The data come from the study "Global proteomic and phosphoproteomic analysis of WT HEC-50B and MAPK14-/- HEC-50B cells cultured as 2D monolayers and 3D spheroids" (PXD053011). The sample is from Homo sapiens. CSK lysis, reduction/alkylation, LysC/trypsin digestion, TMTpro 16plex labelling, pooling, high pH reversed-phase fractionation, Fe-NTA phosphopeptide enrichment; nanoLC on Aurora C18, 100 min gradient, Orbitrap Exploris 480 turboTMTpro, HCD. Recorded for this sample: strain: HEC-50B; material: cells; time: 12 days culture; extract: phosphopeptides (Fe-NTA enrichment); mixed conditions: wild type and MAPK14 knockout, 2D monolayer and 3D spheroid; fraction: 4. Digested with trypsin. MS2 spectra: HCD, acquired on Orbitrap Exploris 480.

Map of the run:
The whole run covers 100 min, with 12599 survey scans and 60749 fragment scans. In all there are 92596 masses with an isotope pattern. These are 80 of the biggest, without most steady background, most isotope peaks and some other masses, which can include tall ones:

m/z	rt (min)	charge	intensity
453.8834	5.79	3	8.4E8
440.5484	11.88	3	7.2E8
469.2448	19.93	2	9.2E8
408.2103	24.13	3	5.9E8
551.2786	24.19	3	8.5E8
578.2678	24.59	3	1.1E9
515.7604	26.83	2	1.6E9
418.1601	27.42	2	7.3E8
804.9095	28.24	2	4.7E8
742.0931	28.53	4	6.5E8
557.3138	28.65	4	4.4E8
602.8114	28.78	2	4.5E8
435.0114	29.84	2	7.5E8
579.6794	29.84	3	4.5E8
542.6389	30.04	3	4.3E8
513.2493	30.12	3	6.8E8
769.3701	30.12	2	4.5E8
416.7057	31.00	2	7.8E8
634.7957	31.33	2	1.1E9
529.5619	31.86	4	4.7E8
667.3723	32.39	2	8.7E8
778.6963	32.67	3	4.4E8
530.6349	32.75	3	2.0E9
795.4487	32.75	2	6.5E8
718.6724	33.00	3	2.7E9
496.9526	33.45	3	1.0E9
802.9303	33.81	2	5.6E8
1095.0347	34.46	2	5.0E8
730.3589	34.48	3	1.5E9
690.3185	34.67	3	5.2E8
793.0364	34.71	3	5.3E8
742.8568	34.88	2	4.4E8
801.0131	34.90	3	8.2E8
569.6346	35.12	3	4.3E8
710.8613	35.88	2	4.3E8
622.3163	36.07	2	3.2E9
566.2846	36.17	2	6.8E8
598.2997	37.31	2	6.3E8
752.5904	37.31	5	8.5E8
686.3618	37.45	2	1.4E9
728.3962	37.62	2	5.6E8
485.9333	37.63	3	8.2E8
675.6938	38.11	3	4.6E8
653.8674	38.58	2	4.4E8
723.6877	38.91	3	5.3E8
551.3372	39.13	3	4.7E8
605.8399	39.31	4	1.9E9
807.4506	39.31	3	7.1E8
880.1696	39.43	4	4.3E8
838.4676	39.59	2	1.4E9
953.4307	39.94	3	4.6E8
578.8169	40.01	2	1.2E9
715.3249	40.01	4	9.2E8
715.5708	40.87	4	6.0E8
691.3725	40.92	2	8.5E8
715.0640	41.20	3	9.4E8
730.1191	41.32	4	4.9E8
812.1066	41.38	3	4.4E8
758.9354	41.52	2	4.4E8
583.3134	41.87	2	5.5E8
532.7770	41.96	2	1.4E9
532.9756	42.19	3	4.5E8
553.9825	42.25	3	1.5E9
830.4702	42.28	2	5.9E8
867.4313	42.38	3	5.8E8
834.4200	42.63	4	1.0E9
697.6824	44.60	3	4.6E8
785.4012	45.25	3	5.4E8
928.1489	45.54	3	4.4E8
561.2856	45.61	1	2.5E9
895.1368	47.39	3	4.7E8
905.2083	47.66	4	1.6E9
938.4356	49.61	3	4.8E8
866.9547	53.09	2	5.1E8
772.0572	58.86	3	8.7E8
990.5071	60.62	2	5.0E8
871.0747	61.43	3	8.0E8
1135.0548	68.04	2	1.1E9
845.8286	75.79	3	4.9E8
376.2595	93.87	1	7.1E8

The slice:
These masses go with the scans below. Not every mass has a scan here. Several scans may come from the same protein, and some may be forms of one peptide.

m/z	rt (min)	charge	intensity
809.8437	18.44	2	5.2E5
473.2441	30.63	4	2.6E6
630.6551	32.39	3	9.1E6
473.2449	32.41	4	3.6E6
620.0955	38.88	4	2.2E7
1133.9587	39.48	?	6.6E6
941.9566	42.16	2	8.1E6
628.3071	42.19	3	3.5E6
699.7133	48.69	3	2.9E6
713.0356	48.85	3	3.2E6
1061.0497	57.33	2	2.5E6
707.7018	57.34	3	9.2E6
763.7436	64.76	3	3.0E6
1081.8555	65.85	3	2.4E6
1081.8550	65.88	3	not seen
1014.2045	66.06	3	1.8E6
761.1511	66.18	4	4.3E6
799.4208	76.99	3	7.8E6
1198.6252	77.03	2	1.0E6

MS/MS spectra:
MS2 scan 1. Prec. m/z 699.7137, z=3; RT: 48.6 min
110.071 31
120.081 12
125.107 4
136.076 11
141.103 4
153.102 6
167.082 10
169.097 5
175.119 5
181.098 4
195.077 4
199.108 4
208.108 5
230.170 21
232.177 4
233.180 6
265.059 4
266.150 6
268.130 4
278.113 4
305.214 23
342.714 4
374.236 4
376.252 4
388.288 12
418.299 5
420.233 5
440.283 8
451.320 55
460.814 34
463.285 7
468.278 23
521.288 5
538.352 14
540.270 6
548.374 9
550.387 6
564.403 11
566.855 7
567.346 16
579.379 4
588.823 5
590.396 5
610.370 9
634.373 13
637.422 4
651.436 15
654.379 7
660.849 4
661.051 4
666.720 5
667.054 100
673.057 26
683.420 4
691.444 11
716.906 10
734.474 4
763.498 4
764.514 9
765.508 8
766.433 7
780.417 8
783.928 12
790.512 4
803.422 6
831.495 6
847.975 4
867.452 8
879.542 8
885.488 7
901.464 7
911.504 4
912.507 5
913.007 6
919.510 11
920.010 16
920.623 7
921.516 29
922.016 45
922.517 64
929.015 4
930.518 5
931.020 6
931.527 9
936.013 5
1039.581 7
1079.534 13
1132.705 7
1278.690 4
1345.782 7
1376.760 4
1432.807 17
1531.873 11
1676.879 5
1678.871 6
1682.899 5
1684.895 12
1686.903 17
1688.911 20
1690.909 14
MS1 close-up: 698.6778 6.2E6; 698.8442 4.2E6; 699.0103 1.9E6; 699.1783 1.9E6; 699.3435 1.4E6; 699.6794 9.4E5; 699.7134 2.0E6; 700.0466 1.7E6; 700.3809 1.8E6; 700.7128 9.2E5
Annotation: {"y1 +K[TMTpro]": 451.320, "y5": 920.623, "y5++": 460.814, "y7 +PD": 1132.705, "y7++": 566.855, "y8++ +S": 610.370, "b1 +[TMTpro]-Y": 468.278, "b2 +V": 567.346, "b3 +S": 654.379, "y2-NH3": 590.396, "y3-NH3": 691.444, "y4-NH3": 790.512, "y10-H3PO4": 1345.782, "y11-H3PO4": 1432.807, "y11-H3PO4++": 716.906, "y12-H3PO4": 1531.873, "b5-H3PO4": 780.417, "b6-H3PO4": 867.452, "b8-H3PO4": 1079.534, "a1": 440.283, "precursor-H3PO4+++": 667.054, "immonium Y": 136.076, "tag ion": 305.214}
Peptide matches: {"[TMTpro]-YVSGS[Phospho]SPDLVTRK[TMTpro]": 0.90, "[TMTpro]-YVSGSS[Phospho]PDLVTRK[TMTpro]": 0.10}
Protein: Tyrosine-protein phosphatase non-receptor type 14 (PTPN14, Q15678)

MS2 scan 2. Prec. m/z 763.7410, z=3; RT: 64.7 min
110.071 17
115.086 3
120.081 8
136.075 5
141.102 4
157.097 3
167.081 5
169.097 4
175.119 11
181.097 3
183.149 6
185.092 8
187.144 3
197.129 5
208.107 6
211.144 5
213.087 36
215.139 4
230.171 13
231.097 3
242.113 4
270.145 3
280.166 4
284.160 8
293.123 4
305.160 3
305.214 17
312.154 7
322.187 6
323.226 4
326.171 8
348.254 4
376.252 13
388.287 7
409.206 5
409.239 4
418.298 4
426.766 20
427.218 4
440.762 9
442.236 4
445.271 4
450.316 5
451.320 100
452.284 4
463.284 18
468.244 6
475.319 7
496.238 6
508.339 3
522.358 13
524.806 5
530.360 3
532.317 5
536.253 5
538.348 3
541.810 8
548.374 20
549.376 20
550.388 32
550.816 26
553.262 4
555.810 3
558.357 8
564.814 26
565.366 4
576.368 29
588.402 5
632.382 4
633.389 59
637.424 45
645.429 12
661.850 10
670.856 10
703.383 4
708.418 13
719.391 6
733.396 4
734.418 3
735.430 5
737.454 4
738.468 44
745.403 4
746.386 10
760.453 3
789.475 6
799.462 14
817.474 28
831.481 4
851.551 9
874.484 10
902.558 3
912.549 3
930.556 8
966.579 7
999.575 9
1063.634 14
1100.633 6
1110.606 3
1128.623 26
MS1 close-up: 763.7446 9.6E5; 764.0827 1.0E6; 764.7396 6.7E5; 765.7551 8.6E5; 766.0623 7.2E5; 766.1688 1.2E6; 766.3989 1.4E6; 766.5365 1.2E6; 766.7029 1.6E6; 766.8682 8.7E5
Annotation: {"y1 +K[TMTpro]": 451.320, "y2 +V": 550.388, "y3 +S": 637.424, "y4 +T": 738.468, "y5 +L": 851.551, "y6 +D": 966.579, "y7 +P": 1063.634, "y7++": 532.317, "b1 +[TMTpro]-A": 376.252, "b2 +S": 463.284, "b3 +L": 576.368, "b4 +G": 633.389, "b6 +PS": 817.474, "b7 +I": 930.556, "b2-H2O": 445.271, "b3-H2O": 558.357, "b6-H2O": 799.462, "b7-H2O": 912.549, "b8-H3PO4": 999.575, "b9-H3PO4": 1128.623, "a1": 348.254, "a3": 548.374, "a6": 789.475, "a7": 902.558, "int PS-CO": 157.097, "int PS-H2O": 167.081, "int PS": 185.092, "int LT-CO": 187.144, "int LT-H2O": 197.129, "int PD": 213.087, "int LT": 215.139, "int GPS": 242.113, "int PDL": 326.171, "int PDLT": 427.218, "tag ion": 305.214}
Peptide matches: {"[TMTpro]-ASLGPSIS[Phospho]EPDLTSVK[TMTpro]": 0.90}
Protein: Tyrosine-protein phosphatase non-receptor type 14 (PTPN14, Q15678)

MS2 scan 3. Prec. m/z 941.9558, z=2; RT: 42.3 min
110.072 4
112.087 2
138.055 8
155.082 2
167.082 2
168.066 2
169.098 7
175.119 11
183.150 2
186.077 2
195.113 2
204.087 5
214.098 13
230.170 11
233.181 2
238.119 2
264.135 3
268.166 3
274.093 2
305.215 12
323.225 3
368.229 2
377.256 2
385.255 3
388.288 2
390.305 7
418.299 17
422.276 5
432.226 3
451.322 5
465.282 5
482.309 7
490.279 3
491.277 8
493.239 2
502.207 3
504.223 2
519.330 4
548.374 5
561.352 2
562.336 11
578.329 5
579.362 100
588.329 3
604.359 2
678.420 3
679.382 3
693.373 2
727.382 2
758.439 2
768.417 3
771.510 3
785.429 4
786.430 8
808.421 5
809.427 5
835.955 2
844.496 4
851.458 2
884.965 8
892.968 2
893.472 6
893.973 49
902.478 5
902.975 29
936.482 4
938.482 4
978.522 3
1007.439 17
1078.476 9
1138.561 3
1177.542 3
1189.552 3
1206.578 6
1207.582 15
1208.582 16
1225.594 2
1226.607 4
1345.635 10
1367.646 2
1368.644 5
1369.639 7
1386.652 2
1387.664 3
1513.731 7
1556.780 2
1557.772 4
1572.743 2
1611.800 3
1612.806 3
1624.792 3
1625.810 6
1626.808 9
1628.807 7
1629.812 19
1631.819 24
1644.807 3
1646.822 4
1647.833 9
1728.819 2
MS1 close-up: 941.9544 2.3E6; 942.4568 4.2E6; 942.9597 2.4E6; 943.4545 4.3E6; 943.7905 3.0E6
Annotation: {"y1 +R": 175.119, "y3 +PI": 385.255, "y4 +P": 482.309, "y5 +P": 579.362, "b1 +[TMTpro]-I": 418.299, "b2 +C[Carbamidomethyl]": 578.329, "b3 +T": 679.382, "b4 +E": 808.421, "b5 +Q": 936.482, "y3-NH3": 368.229, "y4-NH3": 465.282, "y5-NH3": 562.336, "y12-H3PO4": 1367.646, "b8-H3PO4": 1206.578, "a1": 390.305, "precursor-H3PO4++": 892.968, "immonium R-NH3": 112.087, "tag ion": 305.215, "b4 iso1": 809.427}
Peptide matches: {"[TMTpro]-IC[Carbamidomethyl]TEQSNS[Phospho]PPPIR": 0.85, "[TMTpro]-IC[Carbamidomethyl]TEQS[Phospho]NSPPPIR": 0.15}
Protein: Tyrosine-protein phosphatase non-receptor type 14 (PTPN14, Q15678)

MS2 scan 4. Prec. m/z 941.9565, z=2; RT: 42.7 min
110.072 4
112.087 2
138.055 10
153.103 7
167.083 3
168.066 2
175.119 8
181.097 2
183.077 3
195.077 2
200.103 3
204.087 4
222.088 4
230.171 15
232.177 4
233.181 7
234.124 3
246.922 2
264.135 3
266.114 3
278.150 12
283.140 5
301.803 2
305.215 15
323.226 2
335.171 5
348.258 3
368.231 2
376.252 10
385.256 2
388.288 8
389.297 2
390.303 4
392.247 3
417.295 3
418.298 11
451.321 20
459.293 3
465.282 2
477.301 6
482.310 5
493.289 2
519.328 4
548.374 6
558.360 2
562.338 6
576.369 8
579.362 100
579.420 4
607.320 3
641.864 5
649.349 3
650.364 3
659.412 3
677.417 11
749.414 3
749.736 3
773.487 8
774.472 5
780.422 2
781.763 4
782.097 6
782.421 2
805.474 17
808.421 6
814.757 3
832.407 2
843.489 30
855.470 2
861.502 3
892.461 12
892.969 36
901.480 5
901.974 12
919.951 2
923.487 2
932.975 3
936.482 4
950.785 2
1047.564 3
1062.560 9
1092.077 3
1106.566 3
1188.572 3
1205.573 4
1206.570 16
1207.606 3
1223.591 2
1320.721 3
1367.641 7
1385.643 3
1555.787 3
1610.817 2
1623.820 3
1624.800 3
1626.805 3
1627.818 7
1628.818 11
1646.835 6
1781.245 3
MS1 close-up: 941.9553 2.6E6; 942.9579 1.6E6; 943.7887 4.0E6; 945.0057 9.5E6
The same precursor as scan 3 and at about the same time. Recurring here: that scan's b1, b4, b5, y1, y3, y4 and y5.
Annotation: {"y1 +R": 175.119, "y3 +PI": 385.256, "y4 +P": 482.310, "y5 +P": 579.362, "b1 +[TMTpro]-I": 418.298, "b4 +C[Carbamidomethyl]TE": 808.421, "b5 +Q": 936.482, "y3-NH3": 368.231, "y4-NH3": 465.282, "y5-NH3": 562.338, "y10-H3PO4": 1106.566, "y11-H3PO4": 1207.606, "y12-H3PO4": 1367.641, "b8-H3PO4": 1206.570, "b12-H3PO4": 1610.817, "a1": 390.303, "a4": 780.422, "precursor-H3PO4++": 892.969, "immonium R-NH3": 112.087, "tag ion": 305.215}
Peptide matches: {"[TMTpro]-IC[Carbamidomethyl]TEQSNS[Phospho]PPPIR": 0.80, "[TMTpro]-IC[Carbamidomethyl]TEQS[Phospho]NSPPPIR": 0.20}
Protein: Tyrosine-protein phosphatase non-receptor type 14 (PTPN14, Q15678)

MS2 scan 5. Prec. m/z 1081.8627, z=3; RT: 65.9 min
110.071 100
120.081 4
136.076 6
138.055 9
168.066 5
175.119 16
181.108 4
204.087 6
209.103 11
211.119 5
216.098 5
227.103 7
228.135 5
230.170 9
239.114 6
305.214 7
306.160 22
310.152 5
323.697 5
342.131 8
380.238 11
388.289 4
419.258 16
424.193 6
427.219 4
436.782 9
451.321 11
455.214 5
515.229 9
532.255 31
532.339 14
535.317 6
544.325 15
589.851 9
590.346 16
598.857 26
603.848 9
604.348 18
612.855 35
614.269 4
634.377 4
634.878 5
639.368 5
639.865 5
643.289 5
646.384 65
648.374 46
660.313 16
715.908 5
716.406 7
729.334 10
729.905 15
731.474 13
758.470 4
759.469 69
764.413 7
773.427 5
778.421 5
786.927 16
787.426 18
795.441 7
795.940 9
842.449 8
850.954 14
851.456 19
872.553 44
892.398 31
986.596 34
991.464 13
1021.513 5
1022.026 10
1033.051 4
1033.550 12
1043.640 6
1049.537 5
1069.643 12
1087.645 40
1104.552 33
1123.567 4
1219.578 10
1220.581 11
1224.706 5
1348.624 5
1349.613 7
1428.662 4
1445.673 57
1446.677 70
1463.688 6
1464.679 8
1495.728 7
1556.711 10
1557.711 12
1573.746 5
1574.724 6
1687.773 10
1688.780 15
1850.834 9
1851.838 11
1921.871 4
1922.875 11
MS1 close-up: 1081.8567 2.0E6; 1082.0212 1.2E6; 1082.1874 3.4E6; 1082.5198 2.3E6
Annotation: {"y1 +R": 175.119, "y2 +M": 306.160, "y4 +PE": 532.255, "y5 +Q": 660.313, "b1 +[TMTpro]-N": 419.258, "b2 +L": 532.339, "b3 +N": 646.384, "b4 +I": 759.469, "b5 +I": 872.553, "b6 +N": 986.596, "b7 +T": 1087.645, "b8 +H": 1224.706, "b8++": 612.855, "b9++ +A": 648.374, "b10++ +Y": 729.905, "b11++ +N": 786.927, "b12++ +Q": 850.954, "b15++ +PED": 1021.513, "y4-NH3": 515.229, "y5-NH3": 643.289, "y6-H3PO4": 729.334, "y7-H3PO4": 892.398, "y8-H3PO4": 991.464, "y9-H3PO4": 1104.552, "y10-H3PO4": 1219.578, "y11-H3PO4": 1348.624, "y12-H3PO4": 1445.673, "y13-H3PO4": 1573.746, "y14-H3PO4": 1687.773, "y15-H3PO4": 1850.834, "y16-H3PO4": 1921.871, "b8-H2O++": 603.848, "b9-H2O++": 639.368, "b9-NH3++": 639.865, "b11-NH3++": 778.421, "b12-NH3++": 842.449, "a4": 731.474, "int HA-CO": 181.108, "int HA": 209.103, "int TH-CO": 211.119, "int NT": 216.098, "int PE": 227.103, "int LN": 228.135, "int TH": 239.114, "int THA": 310.152, "int PED": 342.131, "int NTHA": 424.193, "int PEDL": 455.214, "immonium H": 110.071, "immonium Y": 136.076, "tag ion": 305.214, "b11++ iso1": 787.426, "b12++ iso1": 851.456, "y10-H3PO4 iso1": 1220.581, "y12-H3PO4 iso1": 1446.677, "y14-H3PO4 iso1": 1688.780, "y15-H3PO4 iso1": 1851.838}
Peptide matches: {"[TMTpro]-NLNIINTHAYNQPEDLVYS[Phospho]QPEMR": 0.90}
Protein: Tyrosine-protein phosphatase non-receptor type 14 (PTPN14, Q15678)

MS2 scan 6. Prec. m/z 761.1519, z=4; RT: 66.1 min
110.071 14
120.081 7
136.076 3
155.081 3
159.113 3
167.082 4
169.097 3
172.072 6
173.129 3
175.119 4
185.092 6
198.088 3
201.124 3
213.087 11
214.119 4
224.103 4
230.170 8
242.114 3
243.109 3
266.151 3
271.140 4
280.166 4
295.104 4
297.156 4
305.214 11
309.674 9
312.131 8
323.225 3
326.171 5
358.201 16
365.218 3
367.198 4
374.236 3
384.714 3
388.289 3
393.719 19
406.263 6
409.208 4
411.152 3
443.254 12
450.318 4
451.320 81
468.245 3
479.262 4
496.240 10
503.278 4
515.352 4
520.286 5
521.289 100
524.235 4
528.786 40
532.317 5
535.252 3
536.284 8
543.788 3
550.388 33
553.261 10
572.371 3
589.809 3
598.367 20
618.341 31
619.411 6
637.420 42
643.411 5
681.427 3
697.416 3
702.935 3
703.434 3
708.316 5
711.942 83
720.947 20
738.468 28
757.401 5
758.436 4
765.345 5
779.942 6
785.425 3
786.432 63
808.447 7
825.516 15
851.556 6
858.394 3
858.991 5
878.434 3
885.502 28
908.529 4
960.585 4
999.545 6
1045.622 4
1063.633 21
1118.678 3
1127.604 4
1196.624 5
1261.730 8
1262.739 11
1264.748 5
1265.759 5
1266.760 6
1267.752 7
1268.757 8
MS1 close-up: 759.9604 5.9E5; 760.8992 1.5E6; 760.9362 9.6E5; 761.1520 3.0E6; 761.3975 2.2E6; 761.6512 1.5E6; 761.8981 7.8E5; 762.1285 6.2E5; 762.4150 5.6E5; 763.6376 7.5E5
Annotation: {"y1 +K[TMTpro]": 451.320, "y2 +V": 550.388, "y3 +S": 637.420, "y4 +T": 738.468, "y5 +L": 851.556, "y7 +PD": 1063.633, "y7++": 532.317, "b1 +[TMTpro]-T": 406.263, "b2 +D": 521.289, "b3 +P": 618.341, "b5 +PA": 786.432, "b6 +V": 885.502, "b7 +N": 999.545, "b9 +GA": 1127.604, "y3-H2O": 619.411, "y7-H2O": 1045.622, "y12-H3PO4++": 779.942, "y13-H3PO4++": 808.447, "b2-H2O": 503.278, "b10-H2O": 1196.624, "a5": 758.436, "int GP": 155.081, "int PA": 169.097, "int NG": 172.072, "int SL-CO": 173.129, "int DP-CO": 185.092, "int SL": 201.124, "int DP": 213.087, "int VN": 214.119, "int NGA": 243.109, "int PPA": 266.151, "int VNG": 271.140, "int PDL": 326.171, "int PPAV": 365.218, "int PPAVN": 479.262, "int PPAVNG": 536.284, "tag ion": 305.214}
Peptide matches: {"[TMTpro]-TDPPAVNGASLGPS[Phospho]ISEPDLTSVK[TMTpro] at M+1": 0.45, "[TMTpro]-TDPPAVNGASLGPSIS[Phospho]EPDLTSVK[TMTpro] at M+1": 0.40, "[TMTpro]-TDPPAVNGAS[Phospho]LGPSISEPDLTSVK[TMTpro] at M+1": 0.10}
Protein: Tyrosine-protein phosphatase non-receptor type 14 (PTPN14, Q15678)

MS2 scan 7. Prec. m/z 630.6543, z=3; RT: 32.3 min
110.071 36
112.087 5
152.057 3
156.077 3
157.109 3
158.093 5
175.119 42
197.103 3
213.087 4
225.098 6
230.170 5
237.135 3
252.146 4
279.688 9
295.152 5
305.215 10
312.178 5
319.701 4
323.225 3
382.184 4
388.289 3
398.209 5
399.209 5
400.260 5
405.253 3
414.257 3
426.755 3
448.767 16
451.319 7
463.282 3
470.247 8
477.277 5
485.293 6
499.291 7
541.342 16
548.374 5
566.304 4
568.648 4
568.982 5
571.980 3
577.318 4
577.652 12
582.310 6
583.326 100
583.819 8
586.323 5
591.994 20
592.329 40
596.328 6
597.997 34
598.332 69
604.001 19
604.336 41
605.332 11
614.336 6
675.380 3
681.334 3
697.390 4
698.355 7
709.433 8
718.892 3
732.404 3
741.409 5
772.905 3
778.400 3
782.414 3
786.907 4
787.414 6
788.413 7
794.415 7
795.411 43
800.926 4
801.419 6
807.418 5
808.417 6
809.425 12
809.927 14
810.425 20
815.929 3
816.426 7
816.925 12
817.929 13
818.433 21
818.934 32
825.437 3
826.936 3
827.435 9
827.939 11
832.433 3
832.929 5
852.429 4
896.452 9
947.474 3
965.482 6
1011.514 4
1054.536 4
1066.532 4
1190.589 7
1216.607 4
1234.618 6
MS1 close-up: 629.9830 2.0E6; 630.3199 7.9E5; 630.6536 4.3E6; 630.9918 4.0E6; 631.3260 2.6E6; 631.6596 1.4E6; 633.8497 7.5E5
Annotation: {"y1 +R": 175.119, "y2 +H": 312.178, "y3 +S": 399.209, "y4 +A": 470.247, "y5 +L": 583.326, "y6 +D": 698.355, "y7 +P": 795.411, "y7++": 398.209, "y8 +T": 896.452, "b2++ +[TMTpro]-PR": 279.688, "b5++ +PAT": 414.257, "y1-H2O": 157.109, "y1-NH3": 158.093, "y2-NH3": 295.152, "y3-NH3": 382.184, "y5-NH3": 566.304, "y6-NH3": 681.334, "y9-H3PO4": 965.482, "y10-H3PO4": 1066.532, "y12-H3PO4": 1234.618, "b2-NH3": 541.342, "b3-NH3++": 319.701, "b4-NH3": 709.433, "b5-H2O++": 405.253, "b6-H3PO4++": 448.767, "b7-H3PO4++": 499.291, "b9-H3PO4++": 605.332, "b11-H3PO4++": 697.390, "precursor-H3PO4+++": 597.997, "int SH-CO": 197.103, "int PD": 213.087, "int SH": 225.098, "immonium H": 110.071, "immonium R-NH3": 112.087, "tag ion": 305.215, "precursor-H3PO4+++ iso1": 598.332}
Peptide matches: {"[TMTpro]-PRPATS[Phospho]TPDLASHR": 0.85, "[TMTpro]-PRPAT[Phospho]STPDLASHR": 0.10}
Protein: Tyrosine-protein phosphatase non-receptor type 14 (PTPN14, Q15678)

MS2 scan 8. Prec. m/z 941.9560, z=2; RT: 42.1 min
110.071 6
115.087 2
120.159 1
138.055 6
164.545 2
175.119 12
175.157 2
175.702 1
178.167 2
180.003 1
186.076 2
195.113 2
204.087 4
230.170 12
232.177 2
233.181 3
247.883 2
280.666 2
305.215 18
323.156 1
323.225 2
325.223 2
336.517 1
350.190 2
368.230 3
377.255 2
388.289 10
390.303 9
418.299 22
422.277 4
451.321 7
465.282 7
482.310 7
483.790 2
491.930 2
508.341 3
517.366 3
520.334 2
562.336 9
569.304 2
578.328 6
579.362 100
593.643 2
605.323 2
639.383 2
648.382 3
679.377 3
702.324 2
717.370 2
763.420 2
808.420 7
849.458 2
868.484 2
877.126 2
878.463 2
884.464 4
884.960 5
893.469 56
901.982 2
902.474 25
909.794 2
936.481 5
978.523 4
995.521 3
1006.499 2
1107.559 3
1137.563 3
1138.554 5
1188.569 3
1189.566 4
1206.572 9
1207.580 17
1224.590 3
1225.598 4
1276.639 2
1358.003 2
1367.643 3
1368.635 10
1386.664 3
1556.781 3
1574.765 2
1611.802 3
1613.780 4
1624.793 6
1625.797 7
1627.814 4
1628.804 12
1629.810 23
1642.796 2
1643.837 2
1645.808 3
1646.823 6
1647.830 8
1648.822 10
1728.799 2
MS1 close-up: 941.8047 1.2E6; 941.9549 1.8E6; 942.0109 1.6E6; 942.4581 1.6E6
Same precursor as scan 3 and at about the same time. Shared peaks include scan 3's b1, b2, b3, b4, b5, y1, y4 and y5.
Annotation: {"y1 +R": 175.119, "y4 +PPI": 482.310, "y5 +P": 579.362, "b1 +[TMTpro]-I": 418.299, "b2 +C[Carbamidomethyl]": 578.328, "b3 +T": 679.377, "b4 +E": 808.420, "b5 +Q": 936.481, "b7 +SN": 1137.563, "y3-NH3": 368.230, "y4-NH3": 465.282, "y5-NH3": 562.336, "y6-H3PO4": 648.382, "y8-H3PO4": 849.458, "y12-H3PO4": 1367.643, "b8-H3PO4": 1206.572, "a1": 390.303, "tag ion": 305.215}
Peptide matches: {"[TMTpro]-IC[Carbamidomethyl]TEQSNS[Phospho]PPPIR": 0.95}
Protein: Tyrosine-protein phosphatase non-receptor type 14 (PTPN14, Q15678)

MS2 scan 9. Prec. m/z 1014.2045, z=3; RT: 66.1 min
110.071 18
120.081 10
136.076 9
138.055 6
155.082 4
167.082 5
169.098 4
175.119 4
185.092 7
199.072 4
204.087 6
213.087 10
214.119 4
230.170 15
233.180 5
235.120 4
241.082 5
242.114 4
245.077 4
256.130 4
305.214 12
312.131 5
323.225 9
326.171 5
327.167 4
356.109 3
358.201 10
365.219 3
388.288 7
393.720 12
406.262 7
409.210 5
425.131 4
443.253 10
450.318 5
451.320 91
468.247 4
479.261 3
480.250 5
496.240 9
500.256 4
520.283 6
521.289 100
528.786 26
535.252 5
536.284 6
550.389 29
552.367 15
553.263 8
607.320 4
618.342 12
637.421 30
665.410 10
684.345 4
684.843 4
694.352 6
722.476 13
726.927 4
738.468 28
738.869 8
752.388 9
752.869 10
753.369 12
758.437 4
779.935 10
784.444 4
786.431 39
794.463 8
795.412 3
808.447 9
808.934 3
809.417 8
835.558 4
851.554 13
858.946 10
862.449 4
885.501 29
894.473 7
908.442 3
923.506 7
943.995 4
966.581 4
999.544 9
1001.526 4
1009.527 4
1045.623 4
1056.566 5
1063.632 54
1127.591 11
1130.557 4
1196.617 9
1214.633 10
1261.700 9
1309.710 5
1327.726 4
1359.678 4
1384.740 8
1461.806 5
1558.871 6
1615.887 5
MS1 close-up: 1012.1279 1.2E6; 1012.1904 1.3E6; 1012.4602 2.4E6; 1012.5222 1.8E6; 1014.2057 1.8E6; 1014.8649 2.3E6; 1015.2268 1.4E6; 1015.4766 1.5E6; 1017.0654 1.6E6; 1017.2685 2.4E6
Relative to scan 2, this peptide measures about 751.39 Da heavier. Shared peaks include scan 2's y1, y2, y3, y4, y5, y6 and y7.
Annotation: {"y1 +K[TMTpro]": 451.320, "y2 +V": 550.389, "y3 +S": 637.421, "y4 +T": 738.468, "y5 +L": 851.554, "y6 +D": 966.581, "y7 +P": 1063.632, "y9 +S[Phospho]E": 1359.678, "b1 +[TMTpro]-T": 406.262, "b2 +D": 521.289, "b3 +P": 618.342, "b5 +PA": 786.431, "b6 +V": 885.501, "b7 +N": 999.544, "b8 +G": 1056.566, "b10 +AS": 1214.633, "b11 +L": 1327.726, "b12 +G": 1384.740, "y7-H2O": 1045.623, "y9-H3PO4": 1261.700, "y11-H3PO4": 1461.806, "y12-H3PO4": 1558.871, "y12-H3PO4++": 779.935, "y13-H3PO4": 1615.887, "y13-H3PO4++": 808.447, "b10-H2O": 1196.617, "b11-H2O": 1309.710, "a5": 758.437, "int GP": 155.082, "int PS-H2O": 167.082, "int PA": 169.098, "int PS": 185.092, "int DP": 213.087, "int VN": 214.119, "int GPS": 242.114, "int PDL": 326.171, "int PPAV": 365.219, "int PPAVN": 479.261, "int PPAVNG": 536.284, "tag ion": 305.214}
Peptide matches: {"[TMTpro]-TDPPAVNGASLGPSIS[Phospho]EPDLTSVK[TMTpro]": 0.85, "something else": 0.15}
Protein: Tyrosine-protein phosphatase non-receptor type 14 (PTPN14, Q15678)

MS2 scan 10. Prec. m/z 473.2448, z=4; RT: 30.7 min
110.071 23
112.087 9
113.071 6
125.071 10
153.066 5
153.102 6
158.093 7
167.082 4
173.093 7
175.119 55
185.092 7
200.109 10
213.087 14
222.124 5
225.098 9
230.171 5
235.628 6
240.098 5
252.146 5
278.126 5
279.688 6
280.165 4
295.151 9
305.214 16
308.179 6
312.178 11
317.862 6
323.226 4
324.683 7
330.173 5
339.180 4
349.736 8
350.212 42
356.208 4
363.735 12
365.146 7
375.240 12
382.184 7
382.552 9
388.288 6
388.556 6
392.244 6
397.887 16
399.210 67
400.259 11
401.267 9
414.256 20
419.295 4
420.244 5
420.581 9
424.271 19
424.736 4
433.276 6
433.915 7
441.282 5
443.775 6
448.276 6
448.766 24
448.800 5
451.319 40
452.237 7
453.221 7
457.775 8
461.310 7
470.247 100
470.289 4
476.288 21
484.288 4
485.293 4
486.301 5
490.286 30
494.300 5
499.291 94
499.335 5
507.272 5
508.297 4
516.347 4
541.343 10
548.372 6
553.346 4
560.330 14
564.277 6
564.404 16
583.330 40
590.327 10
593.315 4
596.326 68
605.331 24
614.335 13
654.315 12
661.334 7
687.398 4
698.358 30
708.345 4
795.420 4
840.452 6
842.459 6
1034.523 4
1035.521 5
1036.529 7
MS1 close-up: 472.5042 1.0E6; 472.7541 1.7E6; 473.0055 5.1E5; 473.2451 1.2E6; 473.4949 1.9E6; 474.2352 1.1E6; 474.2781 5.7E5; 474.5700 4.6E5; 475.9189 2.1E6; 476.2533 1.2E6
The same neutral mass as scan 7, at another charge, but 2 min earlier. The peaks in common include that scan's b2++, b5++, y1, y2, y3, y4, y5 and y6.
Annotation: {"y1 +R": 175.119, "y2 +H": 312.178, "y3 +S": 399.210, "y3++": 200.109, "y4 +A": 470.247, "y4++": 235.628, "y5 +L": 583.330, "y6 +D": 698.358, "b2++ +[TMTpro]-PR": 279.688, "b4++ +PA": 363.735, "b5++ +T": 414.256, "b9++": 654.315, "y1-NH3": 158.093, "y2-NH3": 295.151, "y3-NH3": 382.184, "y4-H2O": 452.237, "y4-NH3": 453.221, "b2-NH3": 541.343, "b6-H3PO4++": 448.766, "b7-H3PO4++": 499.291, "b9-H3PO4++": 605.331, "int AT": 173.093, "int PD-CO": 185.092, "int PD": 213.087, "int SH": 225.098, "immonium H": 110.071, "immonium R-NH3": 112.087, "tag ion": 305.214}
Peptide matches: {"[TMTpro]-PRPATS[Phospho]TPDLASHR": 0.65, "[TMTpro]-PRPATST[Phospho]PDLASHR": 0.30}
Protein: Tyrosine-protein phosphatase non-receptor type 14 (PTPN14, Q15678)

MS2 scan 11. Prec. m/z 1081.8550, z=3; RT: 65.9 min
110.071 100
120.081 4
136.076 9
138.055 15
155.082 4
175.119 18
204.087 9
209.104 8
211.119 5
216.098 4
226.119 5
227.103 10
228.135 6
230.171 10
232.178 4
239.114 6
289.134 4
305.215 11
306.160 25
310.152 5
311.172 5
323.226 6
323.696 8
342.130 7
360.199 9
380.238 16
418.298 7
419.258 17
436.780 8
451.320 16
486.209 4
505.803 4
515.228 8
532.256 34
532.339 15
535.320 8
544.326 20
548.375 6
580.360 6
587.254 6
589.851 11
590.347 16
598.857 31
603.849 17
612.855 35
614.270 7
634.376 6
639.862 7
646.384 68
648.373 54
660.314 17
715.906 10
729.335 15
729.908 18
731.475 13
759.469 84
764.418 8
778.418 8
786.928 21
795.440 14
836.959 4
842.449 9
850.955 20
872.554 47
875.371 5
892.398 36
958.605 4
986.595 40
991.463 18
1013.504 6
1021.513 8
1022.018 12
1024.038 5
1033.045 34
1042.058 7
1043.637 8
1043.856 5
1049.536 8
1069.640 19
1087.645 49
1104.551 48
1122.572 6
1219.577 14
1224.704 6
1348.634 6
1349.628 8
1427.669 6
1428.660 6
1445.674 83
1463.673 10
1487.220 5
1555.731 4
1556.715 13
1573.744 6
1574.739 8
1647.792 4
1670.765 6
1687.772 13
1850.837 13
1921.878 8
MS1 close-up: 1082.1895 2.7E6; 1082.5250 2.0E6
The same precursor as scan 5 and at about the same time. Recurring here: that scan's b10++, b11++, b12++, b15++, y1, y2, y4 and y5.
Annotation: {"y1 +R": 175.119, "y2 +M": 306.160, "y4 +PE": 532.256, "y5 +Q": 660.314, "b1 +[TMTpro]-N": 419.258, "b2 +L": 532.339, "b3 +N": 646.384, "b4 +I": 759.469, "b5 +I": 872.554, "b6 +N": 986.595, "b7 +T": 1087.645, "b8 +H": 1224.704, "b8++": 612.855, "b9++ +A": 648.373, "b10++ +Y": 729.908, "b11++ +N": 786.928, "b12++ +Q": 850.955, "b15++ +PED": 1021.513, "y2-NH3": 289.134, "y4-NH3": 515.228, "y6-H3PO4": 729.335, "y7-H3PO4": 892.398, "y8-H3PO4": 991.463, "y9-H3PO4": 1104.551, "y10-H3PO4": 1219.577, "y12-H3PO4": 1445.674, "y13-H3PO4": 1573.744, "y14-H3PO4": 1687.772, "y15-H3PO4": 1850.837, "y16-H3PO4": 1921.878, "b7-H2O": 1069.640, "b8-H2O++": 603.849, "b9-NH3++": 639.862, "b11-NH3++": 778.418, "b12-NH3++": 842.449, "a4": 731.475, "a6": 958.605, "int HA": 209.104, "int TH-CO": 211.119, "int NT": 216.098, "int QP": 226.119, "int PE": 227.103, "int LN": 228.135, "int TH": 239.114, "int THA": 310.152, "int PED": 342.130, "int HAYN": 486.209, "immonium H": 110.071, "immonium Y": 136.076, "tag ion": 305.215, "b15++ iso1": 1022.018, "y13-H3PO4 iso1": 1574.739}
Peptide matches: {"[TMTpro]-NLNIINTHAYNQPEDLVYS[Phospho]QPEMR": 0.99}
Protein: Tyrosine-protein phosphatase non-receptor type 14 (PTPN14, Q15678)

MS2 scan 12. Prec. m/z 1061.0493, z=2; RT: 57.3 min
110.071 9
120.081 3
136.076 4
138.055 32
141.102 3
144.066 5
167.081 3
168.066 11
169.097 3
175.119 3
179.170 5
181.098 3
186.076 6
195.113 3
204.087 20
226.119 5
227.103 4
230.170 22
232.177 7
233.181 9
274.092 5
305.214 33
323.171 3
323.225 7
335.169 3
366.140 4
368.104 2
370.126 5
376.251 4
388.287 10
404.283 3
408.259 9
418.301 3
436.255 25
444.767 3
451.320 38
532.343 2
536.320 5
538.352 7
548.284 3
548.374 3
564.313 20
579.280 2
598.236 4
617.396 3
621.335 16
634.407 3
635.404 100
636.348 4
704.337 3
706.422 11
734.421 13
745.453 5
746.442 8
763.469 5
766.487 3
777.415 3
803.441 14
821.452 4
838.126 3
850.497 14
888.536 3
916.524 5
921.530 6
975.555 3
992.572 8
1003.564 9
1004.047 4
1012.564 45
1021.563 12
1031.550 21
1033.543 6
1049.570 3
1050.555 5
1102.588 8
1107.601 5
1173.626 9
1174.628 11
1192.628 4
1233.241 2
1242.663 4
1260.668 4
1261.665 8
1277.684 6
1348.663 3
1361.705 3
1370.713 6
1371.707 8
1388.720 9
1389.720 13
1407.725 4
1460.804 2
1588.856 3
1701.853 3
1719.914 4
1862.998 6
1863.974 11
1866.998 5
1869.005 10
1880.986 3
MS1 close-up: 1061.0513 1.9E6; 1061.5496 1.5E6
Annotation: {"y1 +K[TMTpro]": 451.320, "y2 +S": 538.352, "y3 +P": 635.404, "y4 +Q": 763.469, "y5 +S": 850.497, "y6 +A": 921.530, "y7 +A": 992.572, "y8 +D": 1107.601, "b1 +[TMTpro]-M": 436.255, "b2 +Q": 564.313, "b3 +G": 621.335, "b4 +L": 734.421, "y3-H2O": 617.396, "y4-H2O": 745.453, "y4-NH3": 746.442, "b5-H3PO4": 803.441, "b6-H3PO4": 916.524, "b7-H3PO4": 1031.550, "b8-H3PO4": 1102.588, "b9-H3PO4": 1173.626, "b10-H3PO4": 1260.668, "b11-H3PO4": 1388.720, "a1": 408.259, "a2": 536.320, "a4": 706.422, "int QP": 226.119, "tag ion": 305.214, "b9-H3PO4 iso1": 1174.628, "b11-H3PO4 iso1": 1389.720}
Peptide matches: {"[TMTpro]-MQGLS[Phospho]LDAASQPSK[TMTpro]": 0.99}
Protein: Multivesicular body subunit 12A (MVB12A, Q96EY5)

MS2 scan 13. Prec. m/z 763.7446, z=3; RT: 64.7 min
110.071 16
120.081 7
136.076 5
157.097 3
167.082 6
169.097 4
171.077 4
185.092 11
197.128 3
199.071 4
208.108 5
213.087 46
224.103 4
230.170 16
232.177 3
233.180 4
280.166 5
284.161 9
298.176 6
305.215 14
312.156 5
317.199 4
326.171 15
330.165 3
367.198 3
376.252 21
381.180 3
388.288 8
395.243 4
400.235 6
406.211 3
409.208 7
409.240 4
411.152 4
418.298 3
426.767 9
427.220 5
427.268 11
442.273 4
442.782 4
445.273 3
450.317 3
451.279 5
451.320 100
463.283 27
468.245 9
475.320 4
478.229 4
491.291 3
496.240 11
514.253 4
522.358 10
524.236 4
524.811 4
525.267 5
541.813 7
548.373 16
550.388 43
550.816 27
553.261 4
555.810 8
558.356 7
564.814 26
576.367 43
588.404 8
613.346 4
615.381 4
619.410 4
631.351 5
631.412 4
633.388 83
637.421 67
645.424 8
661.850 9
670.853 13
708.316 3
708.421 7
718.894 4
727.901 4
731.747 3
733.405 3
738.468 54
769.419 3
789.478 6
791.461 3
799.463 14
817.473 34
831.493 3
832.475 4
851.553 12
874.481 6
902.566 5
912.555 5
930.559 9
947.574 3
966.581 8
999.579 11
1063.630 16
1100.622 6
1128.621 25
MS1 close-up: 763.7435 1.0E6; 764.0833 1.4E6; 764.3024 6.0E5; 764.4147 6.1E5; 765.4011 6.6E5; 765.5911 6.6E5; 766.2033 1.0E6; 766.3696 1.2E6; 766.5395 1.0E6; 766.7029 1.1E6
Same precursor as scan 2 and at about the same time. The peaks in common include scan 2's b7, y1, y2, y3, y4, y5, y6 and y7.
Annotation: {"y1 +K[TMTpro]": 451.320, "y2 +V": 550.388, "y3 +S": 637.421, "y4 +T": 738.468, "y5 +L": 851.553, "y6 +D": 966.581, "y7 +P": 1063.630, "b1 +[TMTpro]-A": 376.252, "b2 +S": 463.283, "b3 +L": 576.367, "b4 +G": 633.388, "b6 +PS": 817.473, "b7 +I": 930.559, "y3-H2O": 619.410, "y9-H3PO4++": 631.351, "b2-H2O": 445.273, "b3-H2O": 558.356, "b4-H2O": 615.381, "b6-H2O": 799.463, "b7-H2O": 912.555, "b8-H3PO4": 999.579, "b9-H3PO4": 1128.621, "a3": 548.373, "a6": 789.478, "a7": 902.566, "int PS-CO": 157.097, "int PS-H2O": 167.082, "int PS": 185.092, "int PD": 213.087, "int PSI-H2O": 280.166, "int PSI": 298.176, "int DLT-H2O": 312.156, "int PDL": 326.171, "int DLT": 330.165, "int PDLT": 427.220, "int PDLTS": 514.253, "tag ion": 305.215}
Peptide matches: {"[TMTpro]-ASLGPSIS[Phospho]EPDLTSVK[TMTpro]": 0.99}
Protein: Tyrosine-protein phosphatase non-receptor type 14 (PTPN14, Q15678)

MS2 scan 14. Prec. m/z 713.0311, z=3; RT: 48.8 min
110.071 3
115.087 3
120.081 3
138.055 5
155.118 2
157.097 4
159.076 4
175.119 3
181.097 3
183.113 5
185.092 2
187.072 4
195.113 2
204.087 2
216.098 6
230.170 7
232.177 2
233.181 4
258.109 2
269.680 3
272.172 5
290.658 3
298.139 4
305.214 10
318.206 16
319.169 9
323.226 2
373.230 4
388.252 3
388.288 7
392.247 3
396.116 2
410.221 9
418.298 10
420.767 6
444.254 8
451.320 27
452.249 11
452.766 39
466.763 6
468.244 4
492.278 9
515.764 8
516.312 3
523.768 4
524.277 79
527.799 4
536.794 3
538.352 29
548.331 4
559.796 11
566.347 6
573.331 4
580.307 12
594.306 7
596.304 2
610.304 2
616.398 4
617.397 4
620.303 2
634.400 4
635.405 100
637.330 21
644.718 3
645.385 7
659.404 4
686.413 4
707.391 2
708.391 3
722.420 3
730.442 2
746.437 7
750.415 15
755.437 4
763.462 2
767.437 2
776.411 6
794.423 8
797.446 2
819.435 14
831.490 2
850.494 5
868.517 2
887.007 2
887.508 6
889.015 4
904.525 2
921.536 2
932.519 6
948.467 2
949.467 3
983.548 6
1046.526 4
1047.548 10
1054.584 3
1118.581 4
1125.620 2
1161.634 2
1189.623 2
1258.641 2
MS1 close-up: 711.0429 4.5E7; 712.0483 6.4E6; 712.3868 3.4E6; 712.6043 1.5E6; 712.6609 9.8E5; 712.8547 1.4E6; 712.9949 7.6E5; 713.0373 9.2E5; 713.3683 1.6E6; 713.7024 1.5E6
Against scan 12, this peptide measures about 15.99 Da heavier. Recurring here: scan 12's y1, y2, y3, y4, y5 and y6. Moved by the same mass: scan 12's b1 to 452.249, b2 to 580.307, b3 to 637.330, b4 to 750.415.
Annotation: {"y1 +K[TMTpro]": 451.320, "y2 +S": 538.352, "y2++": 269.680, "y3 +P": 635.405, "y3++": 318.206, "y4 +Q": 763.462, "y5 +S": 850.494, "y6 +A": 921.536, "b1 +[TMTpro]-M[Oxidation]": 452.249, "b2 +Q": 580.307, "b3 +G": 637.330, "b4 +L": 750.415, "y3-H2O": 617.397, "y4-NH3": 746.437, "y4-H2O++": 373.230, "b2-CH4SO": 516.312, "b3-CH4SO": 573.331, "b3-NH3": 620.303, "b4-CH4SO": 686.413, "b5-H3PO4": 819.435, "b6-H3PO4": 932.519, "b7-H3PO4": 1047.548, "b8-H3PO4": 1118.581, "b9-H3PO4": 1189.623, "a4": 722.420, "int PS-CO": 157.097, "int AS": 159.076, "int PS": 185.092, "int DA": 187.072, "int SQ": 216.098, "int DAA": 258.109, "int S[Phospho]LD": 396.116, "tag ion": 305.214}
Peptide matches: {"[TMTpro]-M[Oxidation]QGLS[Phospho]LDAASQPSK[TMTpro]": 0.99}
Protein: Multivesicular body subunit 12A (MVB12A, Q96EY5)

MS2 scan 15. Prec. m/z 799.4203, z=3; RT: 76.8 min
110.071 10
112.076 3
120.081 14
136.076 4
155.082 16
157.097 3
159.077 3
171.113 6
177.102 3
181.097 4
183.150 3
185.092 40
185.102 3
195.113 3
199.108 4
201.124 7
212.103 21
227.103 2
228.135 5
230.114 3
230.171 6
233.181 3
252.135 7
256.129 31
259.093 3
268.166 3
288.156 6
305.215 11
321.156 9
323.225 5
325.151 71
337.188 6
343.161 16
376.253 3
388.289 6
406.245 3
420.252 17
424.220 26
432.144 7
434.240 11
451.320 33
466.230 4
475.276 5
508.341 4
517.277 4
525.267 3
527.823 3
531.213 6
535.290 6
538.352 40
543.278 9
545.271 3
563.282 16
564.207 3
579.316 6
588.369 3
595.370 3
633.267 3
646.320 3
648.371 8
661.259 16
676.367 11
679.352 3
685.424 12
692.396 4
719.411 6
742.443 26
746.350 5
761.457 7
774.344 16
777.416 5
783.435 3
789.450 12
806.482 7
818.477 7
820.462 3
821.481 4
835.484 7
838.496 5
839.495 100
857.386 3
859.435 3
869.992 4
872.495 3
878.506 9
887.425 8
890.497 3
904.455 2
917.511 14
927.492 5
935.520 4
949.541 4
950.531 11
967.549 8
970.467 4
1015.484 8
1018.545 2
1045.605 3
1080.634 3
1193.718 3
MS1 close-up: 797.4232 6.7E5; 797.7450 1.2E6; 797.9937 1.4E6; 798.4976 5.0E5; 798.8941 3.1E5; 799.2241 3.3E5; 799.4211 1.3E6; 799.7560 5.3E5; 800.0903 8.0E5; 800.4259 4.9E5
Annotation: {"y1 +K[TMTpro]": 451.320, "y2 +S": 538.352, "y3 +F": 685.424, "y4 +G": 742.443, "y5 +P": 839.495, "y5++": 420.252, "y6 +Q": 967.549, "y7 +L": 1080.634, "y8 +L": 1193.718, "y14++": 927.492, "b2 +[Acetyl]-AA": 185.092, "b3 +A": 256.129, "b4 +S": 343.161, "b6 +VT": 543.278, "y5-H2O": 821.481, "y6-H2O": 949.541, "y6-NH3": 950.531, "y6-H2O++": 475.276, "y14-H3PO4++": 878.506, "y16-H2O++": 1018.545, "b4-H2O": 325.151, "b5-H2O": 424.220, "b6-H2O": 525.267, "a2": 157.097, "a3": 228.135, "int PG": 155.082, "int AS": 159.077, "int TP-CO": 171.113, "int TP-H2O": 181.097, "int PP": 195.113, "int TP": 199.108, "int VT": 201.124, "int AAS-H2O": 212.103, "int AAS": 230.114, "int PPG": 252.135, "int SVT": 288.156, "int PGS[Phospho]LE": 564.207, "int PPGS[Phospho]LE": 661.259, "immonium F": 120.081, "tag ion": 305.215}
Peptide matches: {"[Acetyl]-AAASVTPPGS[Phospho]LELLQPGFSK[TMTpro]": 0.99}
Protein: TNF receptor-associated factor 2 (TRAF2, Q12933)

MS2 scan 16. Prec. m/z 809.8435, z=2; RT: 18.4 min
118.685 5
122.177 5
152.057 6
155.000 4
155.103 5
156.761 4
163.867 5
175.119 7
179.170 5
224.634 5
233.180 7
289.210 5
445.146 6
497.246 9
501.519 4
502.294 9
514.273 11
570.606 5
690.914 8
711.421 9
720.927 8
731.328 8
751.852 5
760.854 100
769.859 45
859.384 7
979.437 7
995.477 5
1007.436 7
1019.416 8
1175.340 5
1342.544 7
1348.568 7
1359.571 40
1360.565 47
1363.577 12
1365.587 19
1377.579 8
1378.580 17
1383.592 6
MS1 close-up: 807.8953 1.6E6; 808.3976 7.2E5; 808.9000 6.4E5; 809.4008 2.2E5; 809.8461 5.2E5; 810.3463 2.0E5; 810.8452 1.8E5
Annotation: {"y1 +R": 175.119, "y4 +PNQ": 514.273, "y6 +GC[Carbamidomethyl]": 731.328, "y7 +Q": 859.384, "y8 +C[Carbamidomethyl]": 1019.416, "y4-NH3": 497.246, "b3-H3PO4": 502.294, "b7-H3PO4": 1007.436, "precursor-H3PO4++": 760.854}
Peptide matches: {"[TMTpro]-GAS[Phospho]C[Carbamidomethyl]QGC[Carbamidomethyl]PNQR": 0.90}
Protein: Cytosolic Fe-S cluster assembly factor NUBP1 (NUBP1, P53384)

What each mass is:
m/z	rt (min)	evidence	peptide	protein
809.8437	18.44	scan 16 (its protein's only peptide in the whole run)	[TMTpro]-GAS[Phospho]C[Carbamidomethyl]QGC[Carbamidomethyl]PNQR	NUBP1 (rests on one peptide)
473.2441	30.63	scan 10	[TMTpro]-PRPATS[Phospho]TPDLASHR (site uncertain)	PTPN14
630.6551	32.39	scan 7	[TMTpro]-PRPATS[Phospho]TPDLASHR (site uncertain)	PTPN14
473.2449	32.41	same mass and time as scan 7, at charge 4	[TMTpro]-PRPATS[Phospho]TPDLASHR (site uncertain)	PTPN14
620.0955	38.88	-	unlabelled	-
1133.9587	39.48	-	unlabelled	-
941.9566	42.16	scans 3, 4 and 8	[TMTpro]-IC[Carbamidomethyl]TEQSNS[Phospho]PPPIR	PTPN14
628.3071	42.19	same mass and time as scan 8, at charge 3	[TMTpro]-IC[Carbamidomethyl]TEQSNS[Phospho]PPPIR	PTPN14
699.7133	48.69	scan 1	[TMTpro]-YVSGS[Phospho]SPDLVTRK[TMTpro] (site uncertain)	PTPN14
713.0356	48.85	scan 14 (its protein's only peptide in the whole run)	[TMTpro]-M[Oxidation]QGLS[Phospho]LDAASQPSK[TMTpro]	MVB12A (rests on one peptide)
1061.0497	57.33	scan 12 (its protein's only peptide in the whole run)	[TMTpro]-MQGLS[Phospho]LDAASQPSK[TMTpro]	MVB12A (rests on one peptide)
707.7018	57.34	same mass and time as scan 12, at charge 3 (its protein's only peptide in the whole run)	[TMTpro]-MQGLS[Phospho]LDAASQPSK[TMTpro]	MVB12A (rests on one peptide)
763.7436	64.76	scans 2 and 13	[TMTpro]-ASLGPSIS[Phospho]EPDLTSVK[TMTpro]	PTPN14
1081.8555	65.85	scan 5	[TMTpro]-NLNIINTHAYNQPEDLVYS[Phospho]QPEMR	PTPN14
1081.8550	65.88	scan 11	[TMTpro]-NLNIINTHAYNQPEDLVYS[Phospho]QPEMR	PTPN14
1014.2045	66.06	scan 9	[TMTpro]-TDPPAVNGASLGPSIS[Phospho]EPDLTSVK[TMTpro]	PTPN14
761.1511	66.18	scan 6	[TMTpro]-TDPPAVNGASLGPS[Phospho]ISEPDLTSVK[TMTpro] at M+1 (site uncertain)	PTPN14
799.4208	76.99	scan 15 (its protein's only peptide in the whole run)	[Acetyl]-AAASVTPPGS[Phospho]LELLQPGFSK[TMTpro]	TRAF2 (rests on one peptide)
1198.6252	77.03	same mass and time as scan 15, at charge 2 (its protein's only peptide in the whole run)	[Acetyl]-AAASVTPPGS[Phospho]LELLQPGFSK[TMTpro]	TRAF2 (rests on one peptide)

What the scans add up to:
- Scans 1, 2, 3, 4, 5, 6, 7, 8, 9, 10, 11 and 13: 6 peptides of Tyrosine-protein phosphatase non-receptor type 14 (PTPN14, Q15678). These scans cover residues 307-319, 468-491, 573-586, 589-601 and 794-817 of its 1187 residues.